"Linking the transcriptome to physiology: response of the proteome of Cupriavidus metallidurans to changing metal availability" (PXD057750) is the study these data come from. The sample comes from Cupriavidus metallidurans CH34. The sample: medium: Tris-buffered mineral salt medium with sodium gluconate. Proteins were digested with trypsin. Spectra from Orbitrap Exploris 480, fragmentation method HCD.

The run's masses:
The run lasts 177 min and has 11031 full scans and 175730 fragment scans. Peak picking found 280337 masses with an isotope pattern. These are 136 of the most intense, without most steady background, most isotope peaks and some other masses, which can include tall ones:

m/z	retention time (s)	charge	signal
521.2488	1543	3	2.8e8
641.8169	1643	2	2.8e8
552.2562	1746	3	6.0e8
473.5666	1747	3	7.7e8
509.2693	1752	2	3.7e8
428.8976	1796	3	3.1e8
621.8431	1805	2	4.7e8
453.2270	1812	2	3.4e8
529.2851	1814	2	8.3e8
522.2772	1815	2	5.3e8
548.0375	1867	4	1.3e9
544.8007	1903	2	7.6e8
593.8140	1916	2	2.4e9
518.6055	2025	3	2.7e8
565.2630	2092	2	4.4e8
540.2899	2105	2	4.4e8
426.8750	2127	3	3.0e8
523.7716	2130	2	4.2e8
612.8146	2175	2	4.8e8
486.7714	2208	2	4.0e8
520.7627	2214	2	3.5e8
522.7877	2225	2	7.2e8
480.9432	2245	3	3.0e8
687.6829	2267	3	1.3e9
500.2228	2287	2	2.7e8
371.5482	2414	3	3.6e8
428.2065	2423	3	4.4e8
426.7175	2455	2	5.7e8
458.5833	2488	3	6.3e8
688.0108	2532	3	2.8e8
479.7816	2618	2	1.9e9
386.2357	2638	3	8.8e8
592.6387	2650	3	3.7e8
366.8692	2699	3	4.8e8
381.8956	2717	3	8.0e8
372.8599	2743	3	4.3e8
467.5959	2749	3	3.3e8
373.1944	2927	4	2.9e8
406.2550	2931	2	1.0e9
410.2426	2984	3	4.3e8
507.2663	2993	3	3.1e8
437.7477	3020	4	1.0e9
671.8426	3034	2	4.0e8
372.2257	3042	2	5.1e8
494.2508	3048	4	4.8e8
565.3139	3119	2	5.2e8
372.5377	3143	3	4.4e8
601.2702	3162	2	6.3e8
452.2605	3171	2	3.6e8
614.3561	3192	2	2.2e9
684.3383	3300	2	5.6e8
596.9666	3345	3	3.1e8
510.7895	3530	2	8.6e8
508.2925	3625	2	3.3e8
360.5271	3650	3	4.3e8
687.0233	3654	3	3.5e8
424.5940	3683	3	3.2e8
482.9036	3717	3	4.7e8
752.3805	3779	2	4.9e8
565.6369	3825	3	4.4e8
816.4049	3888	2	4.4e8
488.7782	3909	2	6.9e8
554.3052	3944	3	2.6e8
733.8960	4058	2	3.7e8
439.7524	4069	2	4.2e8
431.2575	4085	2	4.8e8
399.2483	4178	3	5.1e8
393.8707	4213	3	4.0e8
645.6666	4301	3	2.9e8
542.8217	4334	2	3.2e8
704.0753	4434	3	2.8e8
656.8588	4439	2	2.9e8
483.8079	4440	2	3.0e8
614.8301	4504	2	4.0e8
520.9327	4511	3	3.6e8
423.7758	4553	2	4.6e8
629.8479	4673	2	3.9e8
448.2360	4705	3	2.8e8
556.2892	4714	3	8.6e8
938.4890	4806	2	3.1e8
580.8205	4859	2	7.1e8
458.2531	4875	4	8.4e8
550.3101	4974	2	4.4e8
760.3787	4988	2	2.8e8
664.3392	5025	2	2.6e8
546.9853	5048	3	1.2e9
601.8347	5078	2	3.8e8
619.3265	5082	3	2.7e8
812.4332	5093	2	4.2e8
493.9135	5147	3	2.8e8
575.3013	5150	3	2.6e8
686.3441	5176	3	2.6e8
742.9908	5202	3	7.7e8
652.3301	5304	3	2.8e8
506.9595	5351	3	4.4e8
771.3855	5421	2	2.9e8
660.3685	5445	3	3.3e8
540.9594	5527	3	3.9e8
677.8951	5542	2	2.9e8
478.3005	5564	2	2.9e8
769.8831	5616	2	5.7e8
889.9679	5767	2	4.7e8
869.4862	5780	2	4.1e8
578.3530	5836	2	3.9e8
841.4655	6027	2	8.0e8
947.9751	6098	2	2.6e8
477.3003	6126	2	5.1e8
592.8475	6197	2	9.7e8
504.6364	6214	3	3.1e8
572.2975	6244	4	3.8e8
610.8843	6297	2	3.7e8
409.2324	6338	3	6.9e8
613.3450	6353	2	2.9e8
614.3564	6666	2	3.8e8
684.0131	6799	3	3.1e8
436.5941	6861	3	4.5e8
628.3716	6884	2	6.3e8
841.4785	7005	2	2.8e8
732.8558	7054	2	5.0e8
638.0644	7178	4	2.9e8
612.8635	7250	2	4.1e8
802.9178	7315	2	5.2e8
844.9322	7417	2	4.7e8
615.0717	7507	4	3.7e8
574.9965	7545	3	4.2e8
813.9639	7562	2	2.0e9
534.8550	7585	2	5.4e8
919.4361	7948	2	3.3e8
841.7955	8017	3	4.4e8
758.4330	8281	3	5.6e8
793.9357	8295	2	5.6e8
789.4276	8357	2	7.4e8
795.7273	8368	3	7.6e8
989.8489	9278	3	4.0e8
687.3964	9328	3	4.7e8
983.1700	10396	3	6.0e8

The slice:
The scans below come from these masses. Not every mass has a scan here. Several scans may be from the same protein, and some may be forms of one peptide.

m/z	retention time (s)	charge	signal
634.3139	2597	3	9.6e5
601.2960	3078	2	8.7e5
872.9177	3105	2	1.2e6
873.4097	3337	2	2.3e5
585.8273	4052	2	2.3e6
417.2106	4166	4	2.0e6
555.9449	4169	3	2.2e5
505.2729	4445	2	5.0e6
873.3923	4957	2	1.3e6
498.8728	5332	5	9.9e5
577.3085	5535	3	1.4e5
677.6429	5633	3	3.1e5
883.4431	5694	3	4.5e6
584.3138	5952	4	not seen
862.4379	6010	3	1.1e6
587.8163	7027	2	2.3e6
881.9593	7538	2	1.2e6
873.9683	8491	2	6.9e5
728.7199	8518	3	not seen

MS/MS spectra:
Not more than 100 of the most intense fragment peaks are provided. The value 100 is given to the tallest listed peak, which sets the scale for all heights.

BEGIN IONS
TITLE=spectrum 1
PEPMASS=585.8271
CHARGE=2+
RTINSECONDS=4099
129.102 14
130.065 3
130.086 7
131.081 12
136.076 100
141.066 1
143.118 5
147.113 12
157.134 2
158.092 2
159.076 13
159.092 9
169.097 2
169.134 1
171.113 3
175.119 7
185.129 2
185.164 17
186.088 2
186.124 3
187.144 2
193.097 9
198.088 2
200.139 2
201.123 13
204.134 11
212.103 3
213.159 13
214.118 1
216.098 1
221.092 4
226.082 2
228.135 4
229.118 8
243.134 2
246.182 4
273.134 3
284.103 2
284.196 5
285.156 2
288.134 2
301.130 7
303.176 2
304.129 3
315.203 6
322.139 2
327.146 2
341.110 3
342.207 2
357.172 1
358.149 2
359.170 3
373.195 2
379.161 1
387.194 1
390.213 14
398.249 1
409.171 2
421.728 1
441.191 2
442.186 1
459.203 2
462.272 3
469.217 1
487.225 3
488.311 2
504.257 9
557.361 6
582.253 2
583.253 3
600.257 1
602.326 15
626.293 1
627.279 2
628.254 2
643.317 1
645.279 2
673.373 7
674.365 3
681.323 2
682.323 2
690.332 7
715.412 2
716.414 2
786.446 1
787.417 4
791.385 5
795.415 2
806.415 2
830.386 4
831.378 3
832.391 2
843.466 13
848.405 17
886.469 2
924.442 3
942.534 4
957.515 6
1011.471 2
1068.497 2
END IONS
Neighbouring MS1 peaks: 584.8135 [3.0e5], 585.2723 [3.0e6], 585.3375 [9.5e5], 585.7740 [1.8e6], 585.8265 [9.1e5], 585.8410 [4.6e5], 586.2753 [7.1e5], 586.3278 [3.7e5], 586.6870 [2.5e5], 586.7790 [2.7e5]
Interpretation: DLVGAIPTASAR, 0.90
Peaks accounted for: 158.092 = y1-17; 175.119 = y1; 201.123 = a2; 229.118 = b2; 387.194 = y4-17; 602.326 = y6; 715.412 = y7; 786.446 = y8; 843.466 = y9; 942.534 = y10
Likely co-fragmented peptide: TGYGTWNWGK (2+, m/z 585.27): 147.113 = y1; 159.076 = b2; 204.134 = y2; 322.139 = b3; 379.161 = b4; 390.213 = y3; 504.257 = y4; 690.332 = y5; 791.385 = y6; 848.405 = y7; 1011.471 = y8

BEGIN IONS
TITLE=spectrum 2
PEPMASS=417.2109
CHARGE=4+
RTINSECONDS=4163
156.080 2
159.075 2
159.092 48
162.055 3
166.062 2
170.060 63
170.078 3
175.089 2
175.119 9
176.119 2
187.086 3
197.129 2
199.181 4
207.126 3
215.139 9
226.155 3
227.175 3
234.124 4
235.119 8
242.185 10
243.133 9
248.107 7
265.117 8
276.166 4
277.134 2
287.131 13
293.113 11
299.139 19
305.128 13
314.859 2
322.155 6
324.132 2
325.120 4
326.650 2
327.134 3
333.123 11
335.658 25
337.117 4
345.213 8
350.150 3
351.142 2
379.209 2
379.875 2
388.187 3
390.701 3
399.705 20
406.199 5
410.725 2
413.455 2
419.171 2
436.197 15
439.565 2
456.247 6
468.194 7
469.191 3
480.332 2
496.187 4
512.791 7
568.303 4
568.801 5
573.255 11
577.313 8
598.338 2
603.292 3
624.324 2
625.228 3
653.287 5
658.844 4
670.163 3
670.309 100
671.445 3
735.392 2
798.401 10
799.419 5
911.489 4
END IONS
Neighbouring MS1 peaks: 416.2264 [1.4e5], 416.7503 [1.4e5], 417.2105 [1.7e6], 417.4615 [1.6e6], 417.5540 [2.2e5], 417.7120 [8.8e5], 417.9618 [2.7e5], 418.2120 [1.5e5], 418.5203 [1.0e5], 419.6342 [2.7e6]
Interpretation: WYYELLKPHC[+57.0215]TR, 0.99
Peaks accounted for: 159.092 = immonium W; 175.119 = y1; 199.181 = int. LL-28; 207.126 = int. PH-28; 215.139 = int. EL-28; 226.155 = int. KP; 227.175 = int. LL; 235.119 = int. PH; 242.185 = int. LK; 243.133 = int. EL; 265.117 = int. YE-28; 276.166 = y2; 287.131 = y4(2+); 293.113 = int. YE; 299.139 = int. YY-28; 322.155 = a2; 326.650 = y5-18(2+); 327.134 = int. YY; 335.658 = y5(2+); 350.150 = b2; 388.187 = int. YEL-18; 390.701 = y6-18(2+); 399.705 = y6(2+); 406.199 = int. YEL; 419.171 = y3-17; 436.197 = y3; 439.565 = y10(3+); 456.247 = y7(2+); 512.791 = y8(2+); 568.303 = y9-18(2+); 568.801 = y9-17(2+); 573.255 = y4; 577.313 = y9(2+); 653.287 = y5-17; 658.844 = y10(2+); 670.309 = y5; 798.401 = y6; 911.489 = y7

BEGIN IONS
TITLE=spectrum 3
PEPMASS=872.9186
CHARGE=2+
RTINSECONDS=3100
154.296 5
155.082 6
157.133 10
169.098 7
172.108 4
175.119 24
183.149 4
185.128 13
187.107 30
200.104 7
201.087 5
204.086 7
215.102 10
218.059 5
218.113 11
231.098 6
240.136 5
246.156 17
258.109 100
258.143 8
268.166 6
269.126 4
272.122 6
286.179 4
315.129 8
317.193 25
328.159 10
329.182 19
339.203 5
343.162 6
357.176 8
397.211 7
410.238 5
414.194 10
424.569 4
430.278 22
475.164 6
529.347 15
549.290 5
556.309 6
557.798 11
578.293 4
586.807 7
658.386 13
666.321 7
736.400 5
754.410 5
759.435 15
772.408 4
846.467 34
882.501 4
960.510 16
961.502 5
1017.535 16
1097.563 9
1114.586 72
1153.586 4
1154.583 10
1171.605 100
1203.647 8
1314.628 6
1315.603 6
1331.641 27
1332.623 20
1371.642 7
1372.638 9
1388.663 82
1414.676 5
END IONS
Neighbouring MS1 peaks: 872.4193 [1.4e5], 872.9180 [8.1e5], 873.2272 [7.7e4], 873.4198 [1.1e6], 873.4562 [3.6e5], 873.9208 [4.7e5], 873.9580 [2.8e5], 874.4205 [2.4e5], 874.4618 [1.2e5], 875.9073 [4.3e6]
Interpretation: AADVGC[+57.0215]GPGNSTEVLAAR, 0.99
Peaks accounted for: 155.082 = int. GP; 157.133 = int. LA-28; 175.119 = y1; 185.128 = int. LA; 187.107 = int. DV-28; 215.102 = int. DV; 218.059 = int. GC[+57.0215]; 231.098 = int. TE; 246.156 = y2; 258.109 = b3; 269.126 = int. PGN; 272.122 = int. DVG; 317.193 = y3; 329.182 = a4; 343.162 = int. ADVG; 357.176 = b4; 414.194 = b5; 430.278 = y4; 529.347 = y5; 557.798 = y11(2+); 658.386 = y6; 666.321 = y13(2+); 759.435 = y7; 846.467 = y8; 960.510 = y9; 1017.535 = y10; 1097.563 = y11-17; 1114.586 = y11; 1153.586 = y12-18; 1154.583 = y12-17; 1171.605 = y12; 1331.641 = y13; 1371.642 = y14-17; 1372.638 = y14-17 M+1; 1388.663 = y14

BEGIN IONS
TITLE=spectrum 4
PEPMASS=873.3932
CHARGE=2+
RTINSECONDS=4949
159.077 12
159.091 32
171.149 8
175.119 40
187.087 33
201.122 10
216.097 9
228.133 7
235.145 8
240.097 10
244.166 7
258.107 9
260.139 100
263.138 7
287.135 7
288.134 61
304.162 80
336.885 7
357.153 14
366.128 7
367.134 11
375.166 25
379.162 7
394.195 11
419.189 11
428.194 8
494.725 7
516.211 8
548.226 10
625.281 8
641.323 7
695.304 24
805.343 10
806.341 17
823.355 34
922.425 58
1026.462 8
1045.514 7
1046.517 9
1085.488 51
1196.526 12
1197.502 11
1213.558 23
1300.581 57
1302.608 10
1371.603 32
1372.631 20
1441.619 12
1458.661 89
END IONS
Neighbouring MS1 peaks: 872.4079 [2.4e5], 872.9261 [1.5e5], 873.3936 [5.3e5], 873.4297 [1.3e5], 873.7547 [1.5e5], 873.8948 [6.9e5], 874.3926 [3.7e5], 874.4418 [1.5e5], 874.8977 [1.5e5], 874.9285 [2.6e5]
Interpretation: TWSASQYVQFEDER, 0.99
Peaks accounted for: 159.077 = int. SA; 159.091 = immonium W; 175.119 = y1; 216.097 = int. SQ; 228.133 = int. VQ; 235.145 = int. YV-28; 260.139 = a2; 263.138 = int. YV; 287.135 = y2-17; 288.134 = b2; 304.162 = y2; 357.153 = b3-18; 375.166 = b3; 379.162 = int. SQY; 419.189 = y3; 428.194 = b4-18; 548.226 = y4; 695.304 = y5; 805.343 = y6-18; 806.341 = b7-18; 823.355 = y6; 922.425 = y7; 1085.488 = y8; 1196.526 = y9-17; 1213.558 = y9; 1300.581 = y10; 1371.603 = y11; 1441.619 = y12-17; 1458.661 = y12

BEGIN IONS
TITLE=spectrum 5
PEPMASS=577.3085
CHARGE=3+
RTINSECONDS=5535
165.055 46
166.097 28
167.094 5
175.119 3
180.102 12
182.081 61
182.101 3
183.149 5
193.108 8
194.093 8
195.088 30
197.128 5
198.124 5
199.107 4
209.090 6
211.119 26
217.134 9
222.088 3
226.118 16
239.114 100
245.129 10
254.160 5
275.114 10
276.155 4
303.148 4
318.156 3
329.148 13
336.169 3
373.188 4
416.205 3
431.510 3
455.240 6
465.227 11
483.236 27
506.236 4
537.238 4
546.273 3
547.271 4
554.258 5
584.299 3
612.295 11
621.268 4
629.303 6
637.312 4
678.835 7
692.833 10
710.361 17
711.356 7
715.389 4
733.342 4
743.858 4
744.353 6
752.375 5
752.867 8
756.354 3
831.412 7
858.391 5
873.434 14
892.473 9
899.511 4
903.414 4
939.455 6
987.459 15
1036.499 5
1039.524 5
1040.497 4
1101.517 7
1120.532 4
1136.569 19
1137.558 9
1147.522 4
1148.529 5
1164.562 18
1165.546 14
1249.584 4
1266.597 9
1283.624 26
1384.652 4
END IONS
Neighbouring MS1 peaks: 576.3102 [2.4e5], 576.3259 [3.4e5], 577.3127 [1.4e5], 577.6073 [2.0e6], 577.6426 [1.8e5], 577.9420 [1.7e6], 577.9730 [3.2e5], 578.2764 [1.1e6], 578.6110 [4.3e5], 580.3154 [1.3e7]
Interpretation: unassigned

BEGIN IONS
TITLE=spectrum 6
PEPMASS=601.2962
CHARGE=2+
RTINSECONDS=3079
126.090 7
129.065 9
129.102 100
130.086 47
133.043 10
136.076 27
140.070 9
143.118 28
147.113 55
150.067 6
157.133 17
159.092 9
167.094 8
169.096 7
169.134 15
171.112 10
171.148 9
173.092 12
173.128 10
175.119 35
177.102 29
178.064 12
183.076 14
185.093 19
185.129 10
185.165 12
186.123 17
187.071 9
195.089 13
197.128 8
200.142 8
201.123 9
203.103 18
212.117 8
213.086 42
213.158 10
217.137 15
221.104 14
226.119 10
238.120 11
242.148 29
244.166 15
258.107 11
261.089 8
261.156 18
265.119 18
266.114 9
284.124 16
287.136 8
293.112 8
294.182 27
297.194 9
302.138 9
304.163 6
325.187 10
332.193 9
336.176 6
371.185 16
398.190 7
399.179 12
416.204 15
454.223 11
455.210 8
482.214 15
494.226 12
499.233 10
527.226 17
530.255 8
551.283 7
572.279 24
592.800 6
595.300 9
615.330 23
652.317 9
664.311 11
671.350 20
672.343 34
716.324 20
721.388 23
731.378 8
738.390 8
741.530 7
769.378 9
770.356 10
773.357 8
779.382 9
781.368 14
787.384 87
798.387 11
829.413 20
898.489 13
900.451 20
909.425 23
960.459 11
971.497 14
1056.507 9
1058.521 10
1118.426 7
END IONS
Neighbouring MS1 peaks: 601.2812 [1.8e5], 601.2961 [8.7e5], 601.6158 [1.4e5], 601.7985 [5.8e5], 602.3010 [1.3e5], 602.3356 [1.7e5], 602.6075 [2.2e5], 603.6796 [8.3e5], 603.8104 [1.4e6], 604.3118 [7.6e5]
Interpretation: ETALN[+0.9840]GPWANK, 0.99
Peaks accounted for: 129.102 = y1-18; 130.086 = y1-17; 147.113 = y1; 159.092 = immonium W; 203.103 = a2; 213.086 = b2-18; 261.156 = y2; 284.124 = b3-18; 302.138 = b3; 332.193 = y3; 530.255 = b5; 615.330 = y5; 672.343 = y6; 770.356 = y7-17; 787.384 = y7; 900.451 = y8; 971.497 = y9

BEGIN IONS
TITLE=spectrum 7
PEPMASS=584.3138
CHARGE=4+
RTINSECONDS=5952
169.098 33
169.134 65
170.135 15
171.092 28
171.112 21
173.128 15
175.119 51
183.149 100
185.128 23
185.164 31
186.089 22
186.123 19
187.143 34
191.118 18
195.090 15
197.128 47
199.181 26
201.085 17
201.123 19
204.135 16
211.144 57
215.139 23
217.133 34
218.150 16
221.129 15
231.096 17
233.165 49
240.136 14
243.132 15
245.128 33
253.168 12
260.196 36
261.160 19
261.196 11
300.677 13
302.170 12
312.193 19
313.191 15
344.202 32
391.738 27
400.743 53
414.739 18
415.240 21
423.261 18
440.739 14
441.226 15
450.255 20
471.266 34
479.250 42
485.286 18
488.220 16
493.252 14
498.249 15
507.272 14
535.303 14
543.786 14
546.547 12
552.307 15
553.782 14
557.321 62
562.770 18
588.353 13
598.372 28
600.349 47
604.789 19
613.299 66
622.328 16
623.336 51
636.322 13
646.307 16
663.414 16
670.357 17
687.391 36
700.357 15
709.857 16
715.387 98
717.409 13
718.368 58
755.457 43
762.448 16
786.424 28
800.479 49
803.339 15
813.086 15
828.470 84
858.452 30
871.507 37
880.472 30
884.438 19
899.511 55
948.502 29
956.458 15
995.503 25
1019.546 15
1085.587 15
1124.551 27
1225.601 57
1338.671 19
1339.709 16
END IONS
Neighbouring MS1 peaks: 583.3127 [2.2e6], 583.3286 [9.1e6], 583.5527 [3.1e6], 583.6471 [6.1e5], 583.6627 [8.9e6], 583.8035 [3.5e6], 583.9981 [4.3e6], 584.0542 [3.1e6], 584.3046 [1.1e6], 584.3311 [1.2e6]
Interpretation: GSGLRPFLAPLTEDEKAEYLK, 0.99
Peaks accounted for: 260.196 = y2; 312.193 = int. PLT; 414.739 = b8(2+); 423.261 = y3; 440.739 = y7(2+); 450.255 = b9(2+); 471.266 = b5; 479.250 = y12(3+); 498.249 = y8(2+); 552.307 = y4; 553.782 = y9-18(2+); 562.770 = y9(2+); 604.789 = y10-17(2+); 613.299 = y10(2+); 623.336 = y5; 687.391 = a7; 709.857 = y12-17(2+); 715.387 = b7; 718.368 = y12(2+); 800.479 = a8; 828.470 = b8; 871.507 = a9; 880.472 = y7; 899.511 = b9; 995.503 = y8; 1124.551 = y9; 1225.601 = y10; 1338.671 = y11

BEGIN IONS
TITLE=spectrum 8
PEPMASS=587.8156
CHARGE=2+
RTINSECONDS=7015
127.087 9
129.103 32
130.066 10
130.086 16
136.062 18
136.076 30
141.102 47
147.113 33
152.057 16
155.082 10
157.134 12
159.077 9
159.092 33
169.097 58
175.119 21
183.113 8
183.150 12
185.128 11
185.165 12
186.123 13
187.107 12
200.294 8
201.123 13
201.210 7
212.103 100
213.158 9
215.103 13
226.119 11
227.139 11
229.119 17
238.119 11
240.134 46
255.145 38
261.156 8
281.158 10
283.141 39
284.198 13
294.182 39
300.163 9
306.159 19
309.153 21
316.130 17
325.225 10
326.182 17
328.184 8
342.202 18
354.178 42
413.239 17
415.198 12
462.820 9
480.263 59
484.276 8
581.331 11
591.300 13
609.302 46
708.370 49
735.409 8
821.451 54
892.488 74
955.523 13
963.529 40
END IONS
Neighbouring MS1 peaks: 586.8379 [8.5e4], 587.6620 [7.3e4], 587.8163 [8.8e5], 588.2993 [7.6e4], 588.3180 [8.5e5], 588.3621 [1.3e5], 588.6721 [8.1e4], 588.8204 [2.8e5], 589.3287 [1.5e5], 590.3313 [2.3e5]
Interpretation: GGPAAIVEWFK, 0.99
Peaks accounted for: 127.087 = int. GP-28; 129.103 = y1-18; 130.086 = y1-17; 141.102 = int. PA-28; 147.113 = y1; 155.082 = int. GP; 157.134 = int. AI-28; 159.092 = immonium W; 169.097 = int. PA; 185.128 = int. AI; 185.165 = int. IV-28; 201.123 = int. VE-28; 212.103 = b3; 213.158 = int. IV; 226.119 = int. GPA; 229.119 = int. VE; 240.134 = int. PAA; 255.145 = a4; 283.141 = b4; 284.198 = int. AIV; 294.182 = y2; 316.130 = int. EW; 326.182 = a5; 342.202 = int. IVE; 354.178 = b5; 413.239 = int. AIVE; 415.198 = int. VEW; 480.263 = y3; 581.331 = int. PAAIVE; 591.300 = y4-18; 609.302 = y4; 708.370 = y5; 821.451 = y6; 892.488 = y7; 963.529 = y8

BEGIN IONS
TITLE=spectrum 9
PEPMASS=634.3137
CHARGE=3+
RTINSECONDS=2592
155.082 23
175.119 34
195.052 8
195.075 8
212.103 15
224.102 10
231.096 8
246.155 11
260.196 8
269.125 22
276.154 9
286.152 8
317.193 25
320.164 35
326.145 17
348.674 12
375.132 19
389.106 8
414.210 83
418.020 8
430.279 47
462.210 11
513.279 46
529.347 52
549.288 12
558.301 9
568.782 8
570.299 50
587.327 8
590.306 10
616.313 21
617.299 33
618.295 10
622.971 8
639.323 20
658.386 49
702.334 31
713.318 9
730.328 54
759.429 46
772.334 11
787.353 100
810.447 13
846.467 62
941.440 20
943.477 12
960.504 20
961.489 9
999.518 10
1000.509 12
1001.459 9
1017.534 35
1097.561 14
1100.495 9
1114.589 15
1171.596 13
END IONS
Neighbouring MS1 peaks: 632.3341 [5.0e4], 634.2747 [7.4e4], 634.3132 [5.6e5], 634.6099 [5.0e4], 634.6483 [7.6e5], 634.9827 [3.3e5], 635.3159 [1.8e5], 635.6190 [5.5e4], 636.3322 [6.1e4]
Relative to scan 3, this peptide measures about 156.10 Da heavier. Shared peaks include scan 3's y5, y6, y7, y8, y9, y10, y11 and y12. Shifted by that mass: scan 3's b3 to 414.210 (b4 here), b4 to 513.279 (b5 here), b5 to 570.299 (b6 here).
Interpretation: RAADVGC[+57.0215]GPGNSTEVLAAR, 0.99
Peaks accounted for: 155.082 = int. GP; 175.119 = y1; 212.103 = int. GPG; 231.096 = int. TE; 246.155 = y2; 269.125 = int. PGN; 317.193 = y3; 326.145 = int. GPGN; 414.210 = b4; 430.279 = y4; 462.210 = b10-18(2+); 513.279 = b5; 529.347 = y5; 549.288 = y11-17(2+); 570.299 = b6; 658.386 = y6; 702.334 = a7; 730.328 = b7; 759.429 = y7; 787.353 = b8; 846.467 = y8; 941.440 = b10; 943.477 = y9-17; 960.504 = y9; 999.518 = y10-18; 1000.509 = y10-17; 1017.534 = y10; 1097.561 = y11-17; 1114.589 = y11; 1171.596 = y12

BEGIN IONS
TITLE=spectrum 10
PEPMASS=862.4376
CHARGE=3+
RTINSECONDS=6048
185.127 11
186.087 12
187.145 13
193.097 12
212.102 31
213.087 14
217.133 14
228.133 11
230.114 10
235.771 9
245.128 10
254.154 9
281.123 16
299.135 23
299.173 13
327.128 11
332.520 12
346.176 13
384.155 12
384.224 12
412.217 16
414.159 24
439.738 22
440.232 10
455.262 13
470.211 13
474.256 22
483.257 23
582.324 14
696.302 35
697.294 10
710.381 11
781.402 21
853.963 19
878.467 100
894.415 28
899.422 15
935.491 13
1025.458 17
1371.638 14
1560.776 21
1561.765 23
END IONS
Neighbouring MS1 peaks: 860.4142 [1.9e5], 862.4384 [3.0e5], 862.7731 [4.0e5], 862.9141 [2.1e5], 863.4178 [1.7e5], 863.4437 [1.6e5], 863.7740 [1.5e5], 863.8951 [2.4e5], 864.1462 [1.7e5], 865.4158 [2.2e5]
Interpretation: LAPGGSLAVQMPDNLNEPPHQLMR, 0.60
Peaks accounted for: 185.127 = b2; 212.102 = int. PGG; 299.135 = int. PGGS; 299.173 = int. AVQ; 327.128 = int. PDN; 412.217 = int. PGGSL; 439.738 = y7(2+); 455.262 = a6; 483.257 = b6; 781.402 = y6; 878.467 = y7; 1560.776 = y13; 1561.765 = b16-17

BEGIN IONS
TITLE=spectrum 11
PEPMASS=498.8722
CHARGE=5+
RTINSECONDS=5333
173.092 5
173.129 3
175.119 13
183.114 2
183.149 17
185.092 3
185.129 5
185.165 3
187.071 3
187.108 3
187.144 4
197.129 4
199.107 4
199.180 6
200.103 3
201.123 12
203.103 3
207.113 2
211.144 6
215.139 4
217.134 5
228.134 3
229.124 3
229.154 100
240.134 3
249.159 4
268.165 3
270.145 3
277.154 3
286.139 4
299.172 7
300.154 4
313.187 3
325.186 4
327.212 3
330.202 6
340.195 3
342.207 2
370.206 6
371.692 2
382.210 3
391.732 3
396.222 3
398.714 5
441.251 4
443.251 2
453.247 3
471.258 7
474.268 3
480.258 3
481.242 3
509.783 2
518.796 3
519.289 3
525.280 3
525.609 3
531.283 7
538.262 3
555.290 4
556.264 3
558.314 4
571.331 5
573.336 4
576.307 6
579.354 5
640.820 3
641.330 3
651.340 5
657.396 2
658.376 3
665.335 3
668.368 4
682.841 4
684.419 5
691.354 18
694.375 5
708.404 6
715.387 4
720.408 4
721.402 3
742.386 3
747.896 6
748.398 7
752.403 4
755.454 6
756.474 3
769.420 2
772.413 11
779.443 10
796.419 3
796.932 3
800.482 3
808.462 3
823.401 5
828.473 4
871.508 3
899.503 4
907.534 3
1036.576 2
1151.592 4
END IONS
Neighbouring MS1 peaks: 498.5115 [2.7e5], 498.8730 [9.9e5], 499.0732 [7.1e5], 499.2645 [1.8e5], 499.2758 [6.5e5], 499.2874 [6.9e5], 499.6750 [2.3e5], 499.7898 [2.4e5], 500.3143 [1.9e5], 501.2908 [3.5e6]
Against scan 7, the neutral mass is about 156.10 Da heavier. Shared peaks include that scan's b5, b7, b8 and b9. Shifted by that mass, divided by the ion's charge: that scan's y3 to 579.354 (y4 here), y4 to 708.404 (y5 here), y5 to 779.443 (y6 here), y7 to 1036.576 (y8 here), y7(2+) to 518.796 (y8(2+) here).
Interpretation: GSGLRPFLAPLTEDEKAEYLKR, 0.99
Peaks accounted for: 175.119 = y1; 327.212 = int. GLR; 441.251 = b9-18(2+); 471.258 = b5; 509.783 = y8-18(2+); 518.796 = y8(2+); 531.283 = y13(3+); 556.264 = int. PLTED; 576.307 = y9(2+); 579.354 = y4; 640.820 = y10(2+); 682.841 = y11-17(2+); 691.354 = y11(2+); 708.404 = y5; 715.387 = b7; 747.896 = y12(2+); 748.398 = y12(2+) M+1; 779.443 = y6; 796.419 = y13(2+); 800.482 = a8; 828.473 = b8; 871.508 = a9; 899.503 = b9; 907.534 = y7; 1036.576 = y8; 1151.592 = y9

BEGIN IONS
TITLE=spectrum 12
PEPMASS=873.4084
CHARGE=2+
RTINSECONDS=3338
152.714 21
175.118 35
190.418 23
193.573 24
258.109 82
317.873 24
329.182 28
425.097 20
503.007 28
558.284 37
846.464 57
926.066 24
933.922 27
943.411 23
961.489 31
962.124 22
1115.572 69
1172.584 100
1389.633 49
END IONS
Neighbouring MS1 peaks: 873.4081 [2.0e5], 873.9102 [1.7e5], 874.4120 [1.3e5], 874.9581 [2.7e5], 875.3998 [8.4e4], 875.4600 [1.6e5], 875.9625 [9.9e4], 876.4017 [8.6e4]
Compared with scan 3, the neutral mass is about 0.98 Da heavier. Shared peaks include scan 3's b3, y1 and y8. Moved by the same mass, divided by the ion's charge: scan 3's y9 to 961.489, y11 to 1115.572, y11(2+) to 558.284, y12 to 1172.584, y14 to 1389.633.
Interpretation: AADVGC[+57.0215]GPGN[+0.9840]STEVLAAR, 0.90
Peaks accounted for: 175.118 = y1; 258.109 = b3; 558.284 = y11(2+); 846.464 = y8; 961.489 = y9; 1115.572 = y11; 1172.584 = y12; 1389.633 = y14

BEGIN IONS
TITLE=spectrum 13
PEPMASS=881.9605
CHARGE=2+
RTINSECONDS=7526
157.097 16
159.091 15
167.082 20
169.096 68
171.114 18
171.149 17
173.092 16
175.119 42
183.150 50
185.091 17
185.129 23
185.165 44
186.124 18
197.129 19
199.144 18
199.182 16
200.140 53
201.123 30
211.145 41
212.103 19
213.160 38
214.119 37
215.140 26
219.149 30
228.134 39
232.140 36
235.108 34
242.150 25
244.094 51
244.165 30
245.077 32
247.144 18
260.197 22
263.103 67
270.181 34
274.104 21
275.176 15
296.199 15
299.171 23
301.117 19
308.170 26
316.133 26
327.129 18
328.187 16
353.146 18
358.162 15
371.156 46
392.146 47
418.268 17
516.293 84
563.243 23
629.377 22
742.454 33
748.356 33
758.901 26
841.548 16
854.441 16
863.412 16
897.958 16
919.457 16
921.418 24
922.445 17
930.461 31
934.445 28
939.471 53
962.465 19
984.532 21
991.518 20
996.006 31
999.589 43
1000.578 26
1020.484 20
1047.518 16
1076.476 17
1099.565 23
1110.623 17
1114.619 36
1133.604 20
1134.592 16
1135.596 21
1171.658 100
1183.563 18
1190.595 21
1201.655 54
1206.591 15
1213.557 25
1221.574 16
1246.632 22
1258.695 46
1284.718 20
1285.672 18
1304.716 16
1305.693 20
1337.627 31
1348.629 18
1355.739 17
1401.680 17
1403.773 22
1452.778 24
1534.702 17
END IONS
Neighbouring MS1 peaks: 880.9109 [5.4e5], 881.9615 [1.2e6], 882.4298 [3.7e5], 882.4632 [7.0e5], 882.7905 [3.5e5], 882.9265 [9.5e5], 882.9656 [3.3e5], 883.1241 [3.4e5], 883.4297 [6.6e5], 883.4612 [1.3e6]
Interpretation: VFPAM[+15.9949]SDGTVLLPFPR, 0.90
Peaks accounted for: 175.119 = y1; 219.149 = a2; 247.144 = b2; 516.293 = y4; 629.377 = y5; 742.454 = y6; 758.901 = y14(2+); 999.589 = y9; 1114.619 = y10; 1201.655 = y11; 1355.739 = y13-64; 1452.778 = y14-64

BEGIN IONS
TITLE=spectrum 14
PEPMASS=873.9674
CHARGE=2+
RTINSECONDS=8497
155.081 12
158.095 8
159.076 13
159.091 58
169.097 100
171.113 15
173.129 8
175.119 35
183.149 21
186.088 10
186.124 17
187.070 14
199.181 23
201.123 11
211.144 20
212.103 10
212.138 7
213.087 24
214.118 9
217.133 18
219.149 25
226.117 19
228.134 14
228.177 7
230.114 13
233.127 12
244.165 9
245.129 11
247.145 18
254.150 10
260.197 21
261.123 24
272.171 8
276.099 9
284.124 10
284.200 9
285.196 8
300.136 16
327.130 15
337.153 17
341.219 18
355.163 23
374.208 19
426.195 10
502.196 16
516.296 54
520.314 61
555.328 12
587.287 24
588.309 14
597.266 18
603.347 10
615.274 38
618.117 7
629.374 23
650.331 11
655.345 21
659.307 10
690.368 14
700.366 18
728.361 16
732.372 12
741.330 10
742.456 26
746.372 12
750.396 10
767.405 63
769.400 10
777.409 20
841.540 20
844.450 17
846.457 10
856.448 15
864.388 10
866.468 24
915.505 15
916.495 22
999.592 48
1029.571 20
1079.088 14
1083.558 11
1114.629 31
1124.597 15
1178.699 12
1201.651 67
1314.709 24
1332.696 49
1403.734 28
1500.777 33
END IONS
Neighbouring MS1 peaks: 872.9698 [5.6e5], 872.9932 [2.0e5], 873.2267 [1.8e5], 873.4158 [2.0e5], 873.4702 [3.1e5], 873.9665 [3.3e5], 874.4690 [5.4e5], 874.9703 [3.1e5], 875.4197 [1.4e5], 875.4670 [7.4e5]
Relative to scan 13, this peptide measures about 15.99 Da lighter. The peaks in common include scan 13's b2, y1, y4, y5, y6, y9, y10 and y11.
Interpretation: VFPAMSDGTVLLPFPR, 0.99
Peaks accounted for: 158.095 = y1-17; 175.119 = y1; 219.149 = a2; 247.145 = b2; 272.171 = y2; 300.136 = int. PAM; 502.196 = int. PAMSD; 516.296 = y4; 629.374 = y5; 742.456 = y6; 841.540 = y7; 999.592 = y9; 1114.629 = y10; 1201.651 = y11; 1314.709 = y12-18; 1332.696 = y12; 1403.734 = y13; 1500.777 = y14

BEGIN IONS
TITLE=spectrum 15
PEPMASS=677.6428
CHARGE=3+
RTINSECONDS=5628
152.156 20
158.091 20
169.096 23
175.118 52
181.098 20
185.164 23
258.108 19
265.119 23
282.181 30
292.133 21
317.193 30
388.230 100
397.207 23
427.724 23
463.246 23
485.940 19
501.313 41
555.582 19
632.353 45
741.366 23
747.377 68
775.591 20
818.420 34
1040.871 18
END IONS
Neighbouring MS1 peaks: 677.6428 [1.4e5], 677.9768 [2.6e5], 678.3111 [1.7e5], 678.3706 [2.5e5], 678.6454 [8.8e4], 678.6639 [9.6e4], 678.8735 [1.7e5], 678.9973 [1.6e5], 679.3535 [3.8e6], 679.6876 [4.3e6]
Interpretation: YAGAEVTGFDSDADMIAAAR, 0.90
Peaks accounted for: 158.091 = y1-17; 175.118 = y1; 258.108 = int. GAE; 292.133 = b3; 317.193 = y3; 388.230 = y4; 501.313 = y5; 632.353 = y6; 747.377 = y7; 818.420 = y8

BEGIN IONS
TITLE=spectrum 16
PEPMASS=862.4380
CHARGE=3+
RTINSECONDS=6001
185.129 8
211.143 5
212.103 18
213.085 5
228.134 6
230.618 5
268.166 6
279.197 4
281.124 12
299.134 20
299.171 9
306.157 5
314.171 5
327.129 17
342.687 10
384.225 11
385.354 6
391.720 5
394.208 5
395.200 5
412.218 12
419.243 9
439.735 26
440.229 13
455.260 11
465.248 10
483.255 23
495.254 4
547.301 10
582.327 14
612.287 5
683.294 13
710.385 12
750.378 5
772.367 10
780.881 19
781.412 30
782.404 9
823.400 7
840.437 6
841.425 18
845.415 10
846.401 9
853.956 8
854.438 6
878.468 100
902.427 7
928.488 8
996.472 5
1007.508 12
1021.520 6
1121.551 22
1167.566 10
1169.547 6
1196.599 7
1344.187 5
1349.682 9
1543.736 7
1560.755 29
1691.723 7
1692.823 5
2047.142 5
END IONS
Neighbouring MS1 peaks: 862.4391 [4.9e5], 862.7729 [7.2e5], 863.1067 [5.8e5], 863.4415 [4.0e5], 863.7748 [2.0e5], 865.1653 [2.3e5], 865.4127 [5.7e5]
Interpretation: LAPGGSLAVQMPDNLNEPPHQLMR, 0.99
Peaks accounted for: 185.129 = b2; 212.103 = int. PGG; 213.085 = int. PD; 228.134 = int. VQ; 299.134 = int. PGGS; 299.171 = int. AVQ; 306.157 = y2; 327.129 = int. PDN; 342.687 = y5(2+); 412.218 = int. PGGSL; 419.243 = y3; 439.735 = y7(2+); 455.260 = a6; 465.248 = b6-18; 483.255 = b6; 495.254 = y8-18(2+); 547.301 = y4; 683.294 = int. PDNLNE; 772.367 = y13-17(2+); 780.881 = y13(2+); 781.412 = y6; 846.401 = y14(2+); 878.468 = y7; 1007.508 = y8; 1121.551 = y9; 1543.736 = y13-17; 1560.755 = y13

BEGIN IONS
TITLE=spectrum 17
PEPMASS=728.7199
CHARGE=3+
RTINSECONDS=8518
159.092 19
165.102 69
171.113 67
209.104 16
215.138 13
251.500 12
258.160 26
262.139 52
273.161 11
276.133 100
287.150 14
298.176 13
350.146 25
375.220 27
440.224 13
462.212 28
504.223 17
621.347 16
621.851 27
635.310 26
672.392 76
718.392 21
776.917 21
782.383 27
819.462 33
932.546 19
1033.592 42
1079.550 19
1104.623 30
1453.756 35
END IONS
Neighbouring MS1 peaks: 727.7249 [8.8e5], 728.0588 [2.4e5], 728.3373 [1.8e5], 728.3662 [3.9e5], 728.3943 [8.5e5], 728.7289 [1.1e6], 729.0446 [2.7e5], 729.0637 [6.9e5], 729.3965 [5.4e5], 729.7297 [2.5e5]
Interpretation: AVFQWVPDHATLFPSLIDK, 0.99
Peaks accounted for: 159.092 = immonium W; 171.113 = b2; 209.104 = int. HA; 215.138 = int. TL; 262.139 = y2; 276.133 = int. FQ; 298.176 = int. PSL; 350.146 = int. PDH; 375.220 = y3; 462.212 = int. FQW; 621.347 = y11(2+); 635.310 = int. PDHATL; 672.392 = y6; 718.392 = y13-18(2+); 776.917 = y14(2+); 819.462 = y7; 932.546 = y8; 1033.592 = y9; 1104.623 = y10; 1453.756 = y13

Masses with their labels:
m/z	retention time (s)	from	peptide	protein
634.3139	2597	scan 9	RAADVGC[+57.0215]GPGNSTEVLAAR	tam
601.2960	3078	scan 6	ETALN[+0.9840]GPWANK	tam
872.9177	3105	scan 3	AADVGC[+57.0215]GPGNSTEVLAAR	tam
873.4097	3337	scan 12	AADVGC[+57.0215]GPGN[+0.9840]STEVLAAR	tam
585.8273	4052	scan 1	DLVGAIPTASAR	tam
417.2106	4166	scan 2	WYYELLKPHC[+57.0215]TR	tam
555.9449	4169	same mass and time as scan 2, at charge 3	WYYELLKPHC[+57.0215]TR	tam
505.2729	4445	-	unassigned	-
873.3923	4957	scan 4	TWSASQYVQFEDER	tam
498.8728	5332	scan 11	GSGLRPFLAPLTEDEKAEYLKR	tam
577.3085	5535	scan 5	unassigned	-
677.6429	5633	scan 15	YAGAEVTGFDSDADMIAAAR	tam
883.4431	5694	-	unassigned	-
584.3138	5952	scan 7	GSGLRPFLAPLTEDEKAEYLK	tam
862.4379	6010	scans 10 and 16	LAPGGSLAVQMPDNLNEPPHQLMR	tam
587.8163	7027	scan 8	GGPAAIVEWFK	tam
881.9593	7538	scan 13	VFPAM[+15.9949]SDGTVLLPFPR	tam
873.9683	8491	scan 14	VFPAMSDGTVLLPFPR	tam
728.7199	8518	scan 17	AVFQWVPDHATLFPSLIDK	tam

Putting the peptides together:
- Scans 1, 2, 3, 4, 6, 7, 8, 9, 11, 12, 13, 14, 15, 16 and 17: 13 peptides of Trans-aconitate methyltransferase (tam, Q1LH92). These scans cover residues 2-15, 21-71, 100-153, 169-180, 194-226 and 234-249 of its 256 residues. Scan 10 may belong here too.